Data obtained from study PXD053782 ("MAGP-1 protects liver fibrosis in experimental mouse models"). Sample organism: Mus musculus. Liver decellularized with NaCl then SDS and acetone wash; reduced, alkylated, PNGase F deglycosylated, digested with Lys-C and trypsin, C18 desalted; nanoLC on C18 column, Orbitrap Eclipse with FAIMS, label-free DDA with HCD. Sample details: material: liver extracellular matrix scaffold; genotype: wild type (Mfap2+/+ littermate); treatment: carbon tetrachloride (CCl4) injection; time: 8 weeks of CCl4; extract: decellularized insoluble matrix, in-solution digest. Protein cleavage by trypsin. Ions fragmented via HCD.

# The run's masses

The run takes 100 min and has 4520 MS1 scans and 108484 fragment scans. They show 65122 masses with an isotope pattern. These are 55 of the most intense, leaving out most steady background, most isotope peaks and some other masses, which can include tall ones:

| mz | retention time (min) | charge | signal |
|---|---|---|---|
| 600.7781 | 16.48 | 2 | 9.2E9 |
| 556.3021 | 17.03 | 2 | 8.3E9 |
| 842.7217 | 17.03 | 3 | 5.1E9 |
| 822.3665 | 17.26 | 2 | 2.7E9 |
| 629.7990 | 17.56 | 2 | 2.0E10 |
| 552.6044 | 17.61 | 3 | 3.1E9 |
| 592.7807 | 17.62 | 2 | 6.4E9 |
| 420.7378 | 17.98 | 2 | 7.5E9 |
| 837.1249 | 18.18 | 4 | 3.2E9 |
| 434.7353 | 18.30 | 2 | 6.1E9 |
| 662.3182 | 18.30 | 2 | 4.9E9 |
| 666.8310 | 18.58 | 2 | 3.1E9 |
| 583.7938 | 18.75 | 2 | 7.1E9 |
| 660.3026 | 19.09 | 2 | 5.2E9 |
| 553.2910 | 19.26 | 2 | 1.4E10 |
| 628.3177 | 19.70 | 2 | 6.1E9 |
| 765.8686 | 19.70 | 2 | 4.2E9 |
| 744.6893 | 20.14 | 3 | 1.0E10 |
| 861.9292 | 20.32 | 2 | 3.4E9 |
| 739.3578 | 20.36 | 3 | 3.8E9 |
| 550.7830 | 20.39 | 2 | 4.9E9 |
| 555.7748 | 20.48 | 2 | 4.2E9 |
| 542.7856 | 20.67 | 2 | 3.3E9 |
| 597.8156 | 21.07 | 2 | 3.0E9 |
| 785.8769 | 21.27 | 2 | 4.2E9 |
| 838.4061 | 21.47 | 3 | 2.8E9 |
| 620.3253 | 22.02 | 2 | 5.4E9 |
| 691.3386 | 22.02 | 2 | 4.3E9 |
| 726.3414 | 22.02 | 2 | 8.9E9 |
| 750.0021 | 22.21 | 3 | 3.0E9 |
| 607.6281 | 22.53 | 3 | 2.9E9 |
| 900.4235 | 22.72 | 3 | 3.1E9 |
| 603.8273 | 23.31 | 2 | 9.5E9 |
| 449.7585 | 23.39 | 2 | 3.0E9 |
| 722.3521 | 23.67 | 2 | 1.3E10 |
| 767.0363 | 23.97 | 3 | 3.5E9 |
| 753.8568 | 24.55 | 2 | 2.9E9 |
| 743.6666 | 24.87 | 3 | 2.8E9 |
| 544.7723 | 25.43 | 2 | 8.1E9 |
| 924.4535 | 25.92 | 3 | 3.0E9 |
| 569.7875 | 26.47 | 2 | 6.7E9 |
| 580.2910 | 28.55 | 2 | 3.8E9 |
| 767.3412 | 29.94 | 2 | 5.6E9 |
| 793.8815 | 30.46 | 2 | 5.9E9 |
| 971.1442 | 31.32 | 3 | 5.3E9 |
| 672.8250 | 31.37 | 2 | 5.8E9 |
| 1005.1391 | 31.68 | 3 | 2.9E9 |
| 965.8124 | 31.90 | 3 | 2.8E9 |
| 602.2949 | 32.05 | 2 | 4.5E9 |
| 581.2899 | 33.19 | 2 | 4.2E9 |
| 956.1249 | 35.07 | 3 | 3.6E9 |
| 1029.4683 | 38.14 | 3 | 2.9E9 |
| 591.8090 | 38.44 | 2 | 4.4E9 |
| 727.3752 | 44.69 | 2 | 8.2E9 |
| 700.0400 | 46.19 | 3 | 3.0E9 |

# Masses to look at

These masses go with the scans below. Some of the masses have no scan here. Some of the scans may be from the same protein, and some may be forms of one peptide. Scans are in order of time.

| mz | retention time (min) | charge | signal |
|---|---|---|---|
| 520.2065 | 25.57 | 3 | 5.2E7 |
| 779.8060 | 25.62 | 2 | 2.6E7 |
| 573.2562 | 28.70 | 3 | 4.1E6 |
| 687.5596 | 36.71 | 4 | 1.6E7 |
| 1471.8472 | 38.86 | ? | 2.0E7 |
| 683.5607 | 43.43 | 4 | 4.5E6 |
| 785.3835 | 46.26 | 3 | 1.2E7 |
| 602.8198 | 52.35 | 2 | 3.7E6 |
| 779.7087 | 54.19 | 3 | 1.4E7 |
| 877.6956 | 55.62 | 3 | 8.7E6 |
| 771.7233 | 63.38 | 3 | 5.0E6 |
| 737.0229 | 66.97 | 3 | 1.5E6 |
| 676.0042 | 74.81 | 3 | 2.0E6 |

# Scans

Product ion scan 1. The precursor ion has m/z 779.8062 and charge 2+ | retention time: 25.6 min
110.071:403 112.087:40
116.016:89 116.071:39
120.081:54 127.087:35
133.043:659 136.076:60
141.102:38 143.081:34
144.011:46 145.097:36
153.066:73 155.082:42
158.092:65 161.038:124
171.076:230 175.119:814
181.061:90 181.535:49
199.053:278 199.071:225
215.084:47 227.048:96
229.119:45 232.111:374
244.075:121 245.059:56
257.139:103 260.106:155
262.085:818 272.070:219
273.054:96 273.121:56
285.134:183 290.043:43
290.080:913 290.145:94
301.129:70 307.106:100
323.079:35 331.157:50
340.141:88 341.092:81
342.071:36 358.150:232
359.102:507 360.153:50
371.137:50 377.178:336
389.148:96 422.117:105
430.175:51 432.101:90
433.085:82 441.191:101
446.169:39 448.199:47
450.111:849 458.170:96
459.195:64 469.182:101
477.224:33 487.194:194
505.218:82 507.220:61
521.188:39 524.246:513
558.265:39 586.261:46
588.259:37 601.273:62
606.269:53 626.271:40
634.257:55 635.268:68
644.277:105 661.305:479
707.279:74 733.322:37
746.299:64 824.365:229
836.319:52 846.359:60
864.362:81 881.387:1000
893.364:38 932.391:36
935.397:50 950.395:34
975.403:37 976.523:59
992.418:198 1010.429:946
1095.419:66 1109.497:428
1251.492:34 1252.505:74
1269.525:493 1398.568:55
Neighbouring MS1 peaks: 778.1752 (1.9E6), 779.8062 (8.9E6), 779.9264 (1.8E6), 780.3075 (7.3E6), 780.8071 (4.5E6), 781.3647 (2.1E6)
Peak labels: 110.071: immonium H | 112.087: immonium R-17 | 120.081: immonium F | 133.043: a1 | 136.076: immonium Y | 158.092: y1-17 | 175.119: y1 | 229.119: int. VE | 232.111: int. C[+57.0215]V-28 | 257.139: int. HF-28 | 260.106: int. C[+57.0215]V | 262.085: a2 | 272.070: b2-18 | 273.121: y2-17 | 285.134: int. HF | 290.080: b2 | 290.145: y2 | 301.129: int. YH | 358.150: int. GYH | 360.153: y3-17 | 371.137: int. EC[+57.0215]V-18 | 377.178: y3 | 389.148: int. EC[+57.0215]V | 422.117: a3 | 432.101: b3-18 | 446.169: int. C[+57.0215]VEG | 448.199: int. YHF | 450.111: b3 | 487.194: int. EGYH | 505.218: int. GYHF | 507.220: y4-17 | 524.246: y4 | 635.268: y10^2 | 644.277: y5-17 | 661.305: y5 | 824.365: y6 | 864.362: y7-17 | 881.387: y7 | 992.418: y8-18 | 1010.429: y8 | 1109.497: y9 | 1252.505: y10-17 | 1269.525: y10 | 1398.568: y11
What it could be:
1. C[+57.0215]EC[+57.0215]VEGYHFSDR (almost certain)

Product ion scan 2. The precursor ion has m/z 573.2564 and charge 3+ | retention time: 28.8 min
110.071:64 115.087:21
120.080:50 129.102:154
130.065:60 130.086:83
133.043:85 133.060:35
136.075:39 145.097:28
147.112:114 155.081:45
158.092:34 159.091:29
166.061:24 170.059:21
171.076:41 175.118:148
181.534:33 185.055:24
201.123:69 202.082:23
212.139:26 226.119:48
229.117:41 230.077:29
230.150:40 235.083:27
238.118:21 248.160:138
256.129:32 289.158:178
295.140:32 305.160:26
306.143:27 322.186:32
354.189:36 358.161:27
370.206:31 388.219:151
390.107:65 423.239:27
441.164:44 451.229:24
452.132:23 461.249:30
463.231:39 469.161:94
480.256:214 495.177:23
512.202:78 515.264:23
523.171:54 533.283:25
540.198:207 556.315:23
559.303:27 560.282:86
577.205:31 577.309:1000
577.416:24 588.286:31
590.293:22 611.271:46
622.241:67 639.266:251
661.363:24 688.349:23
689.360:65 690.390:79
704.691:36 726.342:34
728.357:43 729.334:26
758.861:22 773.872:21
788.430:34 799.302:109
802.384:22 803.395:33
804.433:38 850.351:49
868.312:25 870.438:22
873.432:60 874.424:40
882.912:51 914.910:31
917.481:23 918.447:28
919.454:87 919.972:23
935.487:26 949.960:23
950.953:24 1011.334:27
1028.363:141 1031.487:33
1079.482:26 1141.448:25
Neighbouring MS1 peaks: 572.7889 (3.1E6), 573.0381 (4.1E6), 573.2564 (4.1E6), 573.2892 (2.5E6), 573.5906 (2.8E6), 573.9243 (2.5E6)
Peak labels: 110.071: immonium H | 120.080: immonium F | 133.043: a1 | 155.081: int. PG | 158.092: y1-17 | 175.118: y1 | 202.082: int. N[+0.9840]N-28 | 230.077: int. N[+0.9840]N | 235.083: b4^2 | 238.118: int. PGT-18 | 256.129: int. PGT | 289.158: y5^2 | 305.160: y2-17 | 306.143: int. GTF | 322.186: y2 | 390.107: int. C[+57.0215]N[+0.9840]N | 423.239: y3 | 441.164: a4 | 451.229: y8-18^2 | 452.132: b4-17 | 463.231: y4-17 | 469.161: b4 | 480.256: y4 | 512.202: a5 | 523.171: b5-17 | 540.198: b5 | 559.303: y5-18 | 560.282: y5-17 | 577.309: y5 | 611.271: a6 | 622.241: b6-17 | 639.266: b6 | 690.390: y6 | 799.302: b7 | 804.433: y7 | 919.454: y8 | 1011.334: b9-17 | 1028.363: b9 | 1079.482: y9 | 1141.448: b10
What it could be:
1. C[+57.0215]GNHAVC[+57.0215]N[+0.9840]NLPGTFR (more likely than not)
2. C[+57.0215]GNHAVC[+57.0215]NN[+0.9840]LPGTFR (less likely)
The doubt is over which residue is modified.

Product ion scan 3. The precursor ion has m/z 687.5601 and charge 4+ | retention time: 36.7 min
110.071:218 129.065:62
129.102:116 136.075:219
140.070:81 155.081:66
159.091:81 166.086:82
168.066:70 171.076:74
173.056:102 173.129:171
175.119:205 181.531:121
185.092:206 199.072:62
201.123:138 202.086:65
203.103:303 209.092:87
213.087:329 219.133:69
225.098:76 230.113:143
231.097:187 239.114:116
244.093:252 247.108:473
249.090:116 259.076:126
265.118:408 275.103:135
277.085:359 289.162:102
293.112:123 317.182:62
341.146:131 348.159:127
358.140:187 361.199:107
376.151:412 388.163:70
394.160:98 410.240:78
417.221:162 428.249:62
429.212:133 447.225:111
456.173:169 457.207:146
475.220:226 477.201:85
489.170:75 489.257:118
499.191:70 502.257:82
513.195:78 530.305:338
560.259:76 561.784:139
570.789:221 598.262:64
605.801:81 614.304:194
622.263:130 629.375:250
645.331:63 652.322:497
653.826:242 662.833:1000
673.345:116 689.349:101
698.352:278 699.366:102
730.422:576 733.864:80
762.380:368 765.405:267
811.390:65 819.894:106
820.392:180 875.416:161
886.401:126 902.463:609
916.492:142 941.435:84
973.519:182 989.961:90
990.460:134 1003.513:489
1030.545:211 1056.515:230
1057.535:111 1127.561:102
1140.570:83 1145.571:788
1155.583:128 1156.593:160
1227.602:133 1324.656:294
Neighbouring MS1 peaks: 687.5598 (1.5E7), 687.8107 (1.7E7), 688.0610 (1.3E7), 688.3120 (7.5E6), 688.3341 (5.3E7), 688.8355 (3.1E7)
Peak labels: 110.071: immonium H | 129.065: int. GA | 136.075: immonium Y | 159.091: immonium W | 173.056: int. DG | 173.129: int. TV-28 | 175.119: y1 | 185.092: int. PS | 201.123: int. TV | 213.087: int. PD | 225.098: int. SH | 239.114: int. HT | 244.093: int. DQ | 249.090: int. M[+15.9949]E-28 | 259.076: int. M[+15.9949]E-18 | 265.118: a2 | 275.103: b2-18 | 277.085: int. M[+15.9949]E | 293.112: b2 | 341.146: int. PDQ | 348.159: int. TVM[+15.9949] | 361.199: y2 | 376.151: b3-18 | 394.160: b3 | 456.173: int. PDQD | 475.220: b4-18 | 477.201: int. TVM[+15.9949]E | 489.257: y3 | 502.257: y7^2 | 513.195: int. PDQDG | 560.259: int. PSHTH | 561.784: y8-18^2 | 570.789: y8^2 | 614.304: y9^2 | 652.322: y4 | 653.826: y10-18^2 | 662.833: y10^2 | 673.345: int. PSHTHI | 689.349: y11-18^2 | 698.352: y11^2 | 733.864: y12^2 | 762.380: y13^2 | 765.405: y5 | 819.894: y14^2 | 820.392: y14^2+i | 875.416: y15-17^2 | 902.463: y6 | 941.435: y16^2 | 989.961: y17^2 | 990.460: y17^2+i | 1003.513: y7 | 1140.570: y8 | 1227.602: y9 | 1324.656: y10
What it could be:
1. EYTVM[+15.9949]EPDQDGAAPSHTHIYQWR (almost certain)

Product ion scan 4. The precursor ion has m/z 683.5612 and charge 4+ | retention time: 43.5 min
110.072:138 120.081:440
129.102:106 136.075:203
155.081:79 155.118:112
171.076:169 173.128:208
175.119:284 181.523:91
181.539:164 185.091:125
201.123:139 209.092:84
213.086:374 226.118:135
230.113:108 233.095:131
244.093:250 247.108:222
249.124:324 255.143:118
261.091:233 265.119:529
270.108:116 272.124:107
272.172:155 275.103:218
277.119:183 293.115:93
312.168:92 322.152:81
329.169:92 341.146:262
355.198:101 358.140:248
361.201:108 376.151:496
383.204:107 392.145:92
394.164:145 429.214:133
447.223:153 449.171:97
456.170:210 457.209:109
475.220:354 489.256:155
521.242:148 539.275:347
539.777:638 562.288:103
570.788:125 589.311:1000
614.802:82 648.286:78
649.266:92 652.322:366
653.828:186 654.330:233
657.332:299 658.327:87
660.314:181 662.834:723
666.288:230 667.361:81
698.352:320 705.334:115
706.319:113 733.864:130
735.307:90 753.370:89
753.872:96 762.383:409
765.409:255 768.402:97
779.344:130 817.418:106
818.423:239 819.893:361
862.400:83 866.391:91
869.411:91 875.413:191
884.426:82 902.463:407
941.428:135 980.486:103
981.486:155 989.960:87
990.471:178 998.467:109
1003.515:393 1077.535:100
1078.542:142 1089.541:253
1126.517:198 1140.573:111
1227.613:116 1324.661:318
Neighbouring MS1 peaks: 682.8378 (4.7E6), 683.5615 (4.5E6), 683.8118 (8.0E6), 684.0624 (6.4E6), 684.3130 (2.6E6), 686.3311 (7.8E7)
Relative to scan 3, the neutral mass is about 16.00 Da lighter. Shared peaks include that scan's y10, y10^2, y11^2, y12^2, y13^2, y14^2, y16^2 and y17^2.
Peak labels: 110.072: immonium H | 136.075: immonium Y | 173.128: int. TV-28 | 175.119: y1 | 185.091: int. PS | 201.123: int. TV | 213.086: int. PD | 233.095: int. ME-28 | 244.093: int. DQ | 261.091: int. ME | 265.119: a2 | 275.103: b2-18 | 293.115: b2 | 322.152: int. PSH | 341.146: int. PDQ | 361.201: y2 | 376.151: b3-18 | 383.204: y5^2 | 394.164: b3 | 475.220: b4-18 | 489.256: y3 | 570.788: y8^2 | 652.322: y4 | 653.828: y10-18^2 | 654.330: y10-17^2 | 660.314: y17^3 | 662.834: y10^2 | 698.352: y11^2 | 733.864: y12^2 | 735.307: b6-18 | 753.370: y13-18^2 | 753.872: y13-17^2 | 762.383: y13^2 | 765.409: y5 | 819.893: y14^2 | 875.413: y15-17^2 | 902.463: y6 | 941.428: y16^2 | 989.960: y17^2 | 1003.515: y7 | 1140.573: y8 | 1227.613: y9 | 1324.661: y10
What it could be:
1. EYTVMEPDQDGAAPSHTHIYQWR (almost certain)
Apparently also in the isolation window: FEDGVLDPGYPR, 2+, precursor 682.83. Ions: 272.172: y2 | 277.119: b2 | 392.145: b3 | 449.171: b4 | 589.311: y5 | 817.418: y7

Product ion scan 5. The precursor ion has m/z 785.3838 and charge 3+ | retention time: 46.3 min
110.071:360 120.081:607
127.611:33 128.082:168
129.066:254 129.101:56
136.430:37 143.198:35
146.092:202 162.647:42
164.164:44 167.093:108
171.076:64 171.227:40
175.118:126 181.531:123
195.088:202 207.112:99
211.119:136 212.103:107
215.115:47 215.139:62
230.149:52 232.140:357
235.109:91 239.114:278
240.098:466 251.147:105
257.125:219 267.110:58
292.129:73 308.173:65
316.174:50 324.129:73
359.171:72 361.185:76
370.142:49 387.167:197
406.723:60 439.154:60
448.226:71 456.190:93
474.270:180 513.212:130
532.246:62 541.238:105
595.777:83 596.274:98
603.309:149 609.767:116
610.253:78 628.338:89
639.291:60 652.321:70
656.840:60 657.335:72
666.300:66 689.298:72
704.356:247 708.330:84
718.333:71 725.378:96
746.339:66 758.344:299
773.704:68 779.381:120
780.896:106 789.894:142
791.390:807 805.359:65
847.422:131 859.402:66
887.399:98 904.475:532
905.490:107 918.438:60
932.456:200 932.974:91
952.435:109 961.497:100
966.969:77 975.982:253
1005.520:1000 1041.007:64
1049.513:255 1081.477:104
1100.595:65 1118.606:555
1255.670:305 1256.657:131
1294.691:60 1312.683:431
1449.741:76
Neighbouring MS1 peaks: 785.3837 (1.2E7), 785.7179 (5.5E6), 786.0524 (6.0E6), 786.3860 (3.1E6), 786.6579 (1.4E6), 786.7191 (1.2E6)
Peak labels: 110.071: immonium H | 120.081: immonium F | 167.093: int. HG-28 | 175.118: y1 | 195.088: int. HG | 207.112: int. FS-28 | 215.115: y2-17 | 215.139: int. LT | 232.140: y2 | 235.109: int. FS | 239.114: b2-18 | 240.098: b2-17 | 257.125: b2 | 267.110: int. EH | 292.129: int. FSG | 308.173: int. GHL | 324.129: int. EHG | 361.185: y3 | 387.167: b3-17 | 439.154: int. DEHG | 474.270: y4 | 513.212: b9-17^2 | 541.238: b10-18^2 | 603.309: y5 | 609.767: b11-18^2 | 610.253: b11-17^2 | 628.338: y11^2 | 656.840: y12^2 | 666.300: b12-18^2 | 704.356: y6 | 725.378: y13^2 | 758.344: b7-18 | 779.381: parent-18^3 | 780.896: y14-18^2 | 789.894: y14^2 | 791.390: y7 | 847.422: y15^2 | 887.399: b8-18 | 904.475: y8 | 932.456: y17^2 | 966.969: y18-18^2 | 975.982: y18^2 | 1005.520: y9 | 1041.007: y19-17^2 | 1049.513: y19^2 | 1081.477: b10-18 | 1100.595: y10-18 | 1118.606: y10 | 1255.670: y11 | 1294.691: y12-18 | 1312.683: y12 | 1449.741: y13
What it could be:
1. QQFSGIDEHGHLTISTELEGR (almost certain)

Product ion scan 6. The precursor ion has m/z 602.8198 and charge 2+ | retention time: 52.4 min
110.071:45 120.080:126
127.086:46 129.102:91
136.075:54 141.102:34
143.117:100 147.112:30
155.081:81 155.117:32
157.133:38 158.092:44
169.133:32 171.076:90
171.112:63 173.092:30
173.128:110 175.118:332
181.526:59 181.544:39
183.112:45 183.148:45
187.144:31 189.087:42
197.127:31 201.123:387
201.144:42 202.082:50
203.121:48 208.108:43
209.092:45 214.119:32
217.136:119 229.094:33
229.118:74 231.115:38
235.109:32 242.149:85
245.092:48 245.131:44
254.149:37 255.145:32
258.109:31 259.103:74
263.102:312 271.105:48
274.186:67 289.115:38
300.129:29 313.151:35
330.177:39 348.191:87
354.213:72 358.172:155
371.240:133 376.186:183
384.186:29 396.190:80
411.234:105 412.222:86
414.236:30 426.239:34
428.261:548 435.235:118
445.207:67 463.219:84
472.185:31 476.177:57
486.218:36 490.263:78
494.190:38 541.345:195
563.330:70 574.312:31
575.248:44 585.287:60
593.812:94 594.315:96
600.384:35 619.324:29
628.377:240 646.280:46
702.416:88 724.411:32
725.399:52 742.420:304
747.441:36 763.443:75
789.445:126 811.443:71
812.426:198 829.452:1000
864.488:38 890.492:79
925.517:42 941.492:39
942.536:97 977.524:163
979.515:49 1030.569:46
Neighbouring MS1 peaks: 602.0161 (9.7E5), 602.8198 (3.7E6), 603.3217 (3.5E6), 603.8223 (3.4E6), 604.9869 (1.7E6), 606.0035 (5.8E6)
Peak labels: 127.086: int. GP-28 | 136.075: immonium Y | 143.117: int. IG-28 | 155.081: int. GP | 158.092: y1-17 | 169.133: int. PV-28 | 171.112: int. IG | 173.128: int. LS-28 | 175.118: y1 | 183.112: int. LS-18 | 197.127: int. PV | 201.123: int. LS | 202.082: int. SN | 235.109: a2 | 245.092: b2-18 | 254.149: int. GPV | 263.102: b2 | 271.105: int. SNS-18 | 274.186: y2 | 289.115: int. SNS | 348.191: a3 | 354.213: y3-17 | 358.172: b3-18 | 371.240: y3 | 376.186: b3 | 411.234: y4-17 | 428.261: y4 | 445.207: b4-18 | 463.219: b4 | 541.345: y5 | 593.812: parent-18^2 | 594.315: parent-18^2+i | 628.377: y6 | 646.280: b6-18 | 724.411: y7-18 | 725.399: y7-17 | 742.420: y7 | 811.443: y8-18 | 812.426: y8-17 | 829.452: y8 | 925.517: y9-17 | 942.536: y9
What it could be:
1. [+27.9949]-YALSNSIGPVR (highly likely)

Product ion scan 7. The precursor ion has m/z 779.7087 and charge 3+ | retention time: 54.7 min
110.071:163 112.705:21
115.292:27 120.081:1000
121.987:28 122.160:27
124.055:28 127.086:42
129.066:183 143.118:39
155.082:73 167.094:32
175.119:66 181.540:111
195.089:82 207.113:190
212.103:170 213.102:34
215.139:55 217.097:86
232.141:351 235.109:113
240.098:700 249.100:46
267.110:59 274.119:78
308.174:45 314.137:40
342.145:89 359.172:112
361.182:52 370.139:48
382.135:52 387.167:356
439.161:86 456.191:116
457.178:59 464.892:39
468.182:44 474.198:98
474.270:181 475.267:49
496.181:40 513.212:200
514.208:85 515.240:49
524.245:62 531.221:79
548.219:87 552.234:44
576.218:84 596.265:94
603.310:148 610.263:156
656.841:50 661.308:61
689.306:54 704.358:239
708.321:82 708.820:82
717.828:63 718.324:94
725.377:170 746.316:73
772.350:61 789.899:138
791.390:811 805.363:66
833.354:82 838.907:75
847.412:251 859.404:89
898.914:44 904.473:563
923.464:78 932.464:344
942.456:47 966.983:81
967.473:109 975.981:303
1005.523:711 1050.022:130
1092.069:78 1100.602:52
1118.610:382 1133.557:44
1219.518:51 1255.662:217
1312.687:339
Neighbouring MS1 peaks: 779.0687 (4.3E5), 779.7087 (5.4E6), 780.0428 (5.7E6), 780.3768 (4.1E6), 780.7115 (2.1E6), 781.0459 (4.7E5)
Against scan 5, the neutral mass is about 17.03 Da lighter. The peaks in common include that scan's y10, y11, y12, y13^2, y14^2, y15^2, y17^2 and y18^2. Shifted by that mass: that scan's b2 to 240.098.
Peak labels: 110.071: immonium H | 120.081: immonium F | 167.094: int. HG-28 | 175.119: y1 | 195.089: int. HG | 207.113: int. FS-28 | 212.103: a2 | 215.139: int. LT | 217.097: int. FS-18 | 232.141: y2 | 235.109: int. FS | 240.098: b2 | 249.100: int. EH-18 | 267.110: int. EH | 308.174: int. GHL | 359.172: a3 | 361.182: y3 | 370.139: b3-17 | 382.135: int. DEH | 387.167: b3 | 439.161: int. DEHG | 456.191: b4-18 | 474.198: b4 | 474.270: y4 | 531.221: b5 | 603.310: y5 | 610.263: b11^2 | 704.358: y6 | 708.321: b13-18^2 | 708.820: b13-17^2 | 725.377: y13^2 | 789.899: y14^2 | 791.390: y7 | 847.412: y15^2 | 904.473: y8 | 923.464: y17-18^2 | 932.464: y17^2 | 966.983: y18-18^2 | 967.473: y18-17^2 | 975.981: y18^2 | 1005.523: y9 | 1100.602: y10-18 | 1118.610: y10 | 1219.518: b11 | 1255.662: y11 | 1312.687: y12
What it could be:
1. [-17.0265]-QQFSGIDEHGHLTISTELEGR (almost certain)

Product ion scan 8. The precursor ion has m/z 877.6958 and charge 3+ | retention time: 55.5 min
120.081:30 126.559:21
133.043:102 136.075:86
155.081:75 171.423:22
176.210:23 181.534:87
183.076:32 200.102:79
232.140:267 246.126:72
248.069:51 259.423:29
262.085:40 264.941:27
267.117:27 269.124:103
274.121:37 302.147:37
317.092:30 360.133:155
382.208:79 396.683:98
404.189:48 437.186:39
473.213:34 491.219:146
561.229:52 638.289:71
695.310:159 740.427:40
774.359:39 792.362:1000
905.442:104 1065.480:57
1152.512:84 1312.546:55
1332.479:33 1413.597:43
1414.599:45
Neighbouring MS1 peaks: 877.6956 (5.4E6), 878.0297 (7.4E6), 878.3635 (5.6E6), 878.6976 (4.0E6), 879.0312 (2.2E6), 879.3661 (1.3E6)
Peak labels: 120.081: immonium F | 133.043: immonium C(cam) | 136.075: immonium Y | 155.081: int. PG | 183.076: b2-17 | 200.102: b2 | 232.140: y2 | 246.126: int. C[+57.0215]I-28 | 248.069: int. C[+57.0215]S | 262.085: int. TC[+57.0215] | 274.121: int. C[+57.0215]I | 302.147: int. PGF | 360.133: b3 | 396.683: y8^2 | 404.189: y4 | 437.186: int. C[+57.0215]IY | 473.213: b4 | 491.219: y5 | 561.229: int. PGFSGD | 638.289: y6 | 695.310: y7 | 774.359: y8-18 | 792.362: y8 | 905.442: y9 | 1065.480: y10 | 1152.512: y11 | 1312.546: y12 | 1413.597: y13 | 1414.599: y13+i
What it could be:
1. AQC[+57.0215]IYMGGSSYTC[+57.0215]SC[+57.0215]LPGFSGDGR (almost certain)

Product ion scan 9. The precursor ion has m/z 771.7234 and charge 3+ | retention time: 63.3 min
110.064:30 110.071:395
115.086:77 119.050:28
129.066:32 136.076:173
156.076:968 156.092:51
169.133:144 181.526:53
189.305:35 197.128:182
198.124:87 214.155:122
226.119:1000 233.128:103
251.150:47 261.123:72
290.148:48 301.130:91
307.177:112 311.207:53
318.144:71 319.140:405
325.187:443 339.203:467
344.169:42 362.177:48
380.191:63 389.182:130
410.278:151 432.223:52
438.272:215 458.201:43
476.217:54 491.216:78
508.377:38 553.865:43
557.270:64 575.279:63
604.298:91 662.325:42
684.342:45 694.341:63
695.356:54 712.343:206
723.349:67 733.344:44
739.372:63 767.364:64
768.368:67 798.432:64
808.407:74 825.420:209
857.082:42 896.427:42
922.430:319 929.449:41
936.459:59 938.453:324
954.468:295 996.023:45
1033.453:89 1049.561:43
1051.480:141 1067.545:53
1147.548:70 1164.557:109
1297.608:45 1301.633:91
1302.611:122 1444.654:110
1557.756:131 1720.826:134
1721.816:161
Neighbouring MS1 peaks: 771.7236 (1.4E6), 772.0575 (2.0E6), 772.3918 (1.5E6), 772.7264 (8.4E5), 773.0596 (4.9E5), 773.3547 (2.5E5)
Peak labels: 110.071: immonium H | 129.066: int. GA | 136.076: immonium Y | 156.076: y1 | 169.133: a2 | 197.128: b2 | 198.124: int. PQ-28 | 226.119: int. PQ | 233.128: int. PY-28 | 251.150: int. HI | 261.123: int. PY | 301.130: y2-18 | 307.177: b3-18 | 318.144: int. PYG | 319.140: y2 | 325.187: b3 | 339.203: int. PQI | 380.191: int. HIE | 389.182: int. PYGA | 410.278: a4 | 432.223: y3 | 438.272: b4 | 476.217: int. PYGAS | 491.216: int. EPYT | 575.279: int. PYGASV | 604.298: int. PYTEL | 662.325: y5 | 767.364: int. PYTELY | 922.430: y7 | 929.449: y16-18^2 | 938.453: y16^2 | 1033.453: y8-18 | 1051.480: y8 | 1164.557: y9 | 1301.633: y10
What it could be:
1. VPQIPYGASVHIEPYTELYH (almost certain)

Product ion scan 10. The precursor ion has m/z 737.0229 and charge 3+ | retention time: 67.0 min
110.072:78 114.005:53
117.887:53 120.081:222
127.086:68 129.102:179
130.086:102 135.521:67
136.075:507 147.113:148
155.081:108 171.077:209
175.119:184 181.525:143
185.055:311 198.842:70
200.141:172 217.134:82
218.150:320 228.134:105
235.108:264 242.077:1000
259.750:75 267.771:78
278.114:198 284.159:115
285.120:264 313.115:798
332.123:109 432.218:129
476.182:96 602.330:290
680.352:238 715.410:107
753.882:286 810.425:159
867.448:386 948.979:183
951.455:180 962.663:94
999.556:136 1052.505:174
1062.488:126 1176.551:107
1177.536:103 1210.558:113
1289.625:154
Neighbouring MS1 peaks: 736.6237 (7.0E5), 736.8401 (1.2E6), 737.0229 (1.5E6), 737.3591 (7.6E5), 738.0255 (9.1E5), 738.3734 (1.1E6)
Peak labels: 120.081: immonium F | 129.102: y1-18 | 130.086: y1-17 | 136.075: immonium Y | 147.113: y1 | 185.055: b2 | 200.141: y2-18 | 218.150: y2 | 228.134: int. NI | 235.108: int. AY | 242.077: b3 | 278.114: int. YN | 285.120: a4 | 313.115: b4 | 476.182: b5 | 680.352: y12^2 | 753.882: y13^2 | 810.425: y14^2 | 867.448: y15^2 | 948.979: y16^2 | 1052.505: y19-18^2
What it could be:
1. SN[-17.0265]GAYNIFANDRESIENLAK (about even)

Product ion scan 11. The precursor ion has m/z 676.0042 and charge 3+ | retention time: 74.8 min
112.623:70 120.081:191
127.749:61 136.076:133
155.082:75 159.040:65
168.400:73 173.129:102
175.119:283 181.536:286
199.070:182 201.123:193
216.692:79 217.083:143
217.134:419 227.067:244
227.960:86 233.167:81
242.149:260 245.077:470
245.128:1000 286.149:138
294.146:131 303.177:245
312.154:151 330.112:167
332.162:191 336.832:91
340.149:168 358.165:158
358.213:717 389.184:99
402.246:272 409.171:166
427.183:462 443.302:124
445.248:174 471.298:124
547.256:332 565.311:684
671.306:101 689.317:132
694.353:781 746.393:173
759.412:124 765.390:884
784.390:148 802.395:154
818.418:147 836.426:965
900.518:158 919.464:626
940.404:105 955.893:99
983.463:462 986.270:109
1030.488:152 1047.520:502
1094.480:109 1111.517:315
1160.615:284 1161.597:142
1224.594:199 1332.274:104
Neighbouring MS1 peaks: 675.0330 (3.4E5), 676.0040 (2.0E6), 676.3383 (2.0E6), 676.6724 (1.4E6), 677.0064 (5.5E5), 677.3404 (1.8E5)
Peak labels: 120.081: immonium F | 136.076: immonium Y | 173.129: int. LS-28 | 175.119: y1 | 201.123: int. LS | 217.083: a2 | 217.134: int. PF-28 | 227.067: b2-18 | 242.149: int. IQ | 245.077: b2 | 245.128: int. PF | 286.149: y2-17 | 303.177: y2 | 332.162: int. SPF | 340.149: b3-18 | 358.165: b3 | 358.213: int. PFI | 389.184: int. IQM[+15.9949] | 402.246: y3 | 427.183: b4-18 | 445.248: int. LSPF | 471.298: int. PFII | 547.256: y9-18^2 | 565.311: y4 | 671.306: b6-18 | 689.317: b6 | 694.353: y5 | 746.393: int. PFIIQM[+15.9949] | 765.390: y6 | 784.390: b7-18 | 802.395: b7 | 818.418: y7-18 | 836.426: y7 | 919.464: y8-64 | 983.463: y8 | 1047.520: y9-64 | 1111.517: y9 | 1160.615: y10-64 | 1224.594: y10
What it could be:
1. EDLSPFIIQM[+15.9949]AAEYVQR (almost certain)

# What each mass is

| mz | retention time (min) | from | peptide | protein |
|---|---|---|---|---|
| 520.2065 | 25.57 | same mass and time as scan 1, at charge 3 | C[+57.0215]EC[+57.0215]VEGYHFSDR | Nid1 |
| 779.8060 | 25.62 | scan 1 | C[+57.0215]EC[+57.0215]VEGYHFSDR | Nid1 |
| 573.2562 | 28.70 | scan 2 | C[+57.0215]GNHAVC[+57.0215]N[+0.9840]NLPGTFR (site uncertain) | Nid1 |
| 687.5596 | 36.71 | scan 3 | EYTVM[+15.9949]EPDQDGAAPSHTHIYQWR | Nid1 |
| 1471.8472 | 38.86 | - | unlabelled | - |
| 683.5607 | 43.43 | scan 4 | EYTVMEPDQDGAAPSHTHIYQWR | Nid1 |
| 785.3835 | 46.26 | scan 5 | QQFSGIDEHGHLTISTELEGR | Nid1 |
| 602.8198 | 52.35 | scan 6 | [+27.9949]-YALSNSIGPVR | Nid1 |
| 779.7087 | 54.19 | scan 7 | [-17.0265]-QQFSGIDEHGHLTISTELEGR | Nid1 |
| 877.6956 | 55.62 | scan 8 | AQC[+57.0215]IYMGGSSYTC[+57.0215]SC[+57.0215]LPGFSGDGR | Nid1 |
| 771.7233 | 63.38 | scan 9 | VPQIPYGASVHIEPYTELYH | Nid1 |
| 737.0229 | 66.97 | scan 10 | SN[-17.0265]GAYNIFANDRESIENLAK (only a guess) | Nid1, if the peptide is right |
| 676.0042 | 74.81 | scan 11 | EDLSPFIIQM[+15.9949]AAEYVQR | Nid1 |

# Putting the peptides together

- Scans 1, 2, 3, 4, 5, 6, 7, 8, 9 and 11: 8 peptides of Nidogen-1 (Nid1, P10493). These scans cover residues 124-140, 533-573, 586-608, 649-659, 719-745 and 773-796 of its 1245 residues. Scan 10 may belong here too.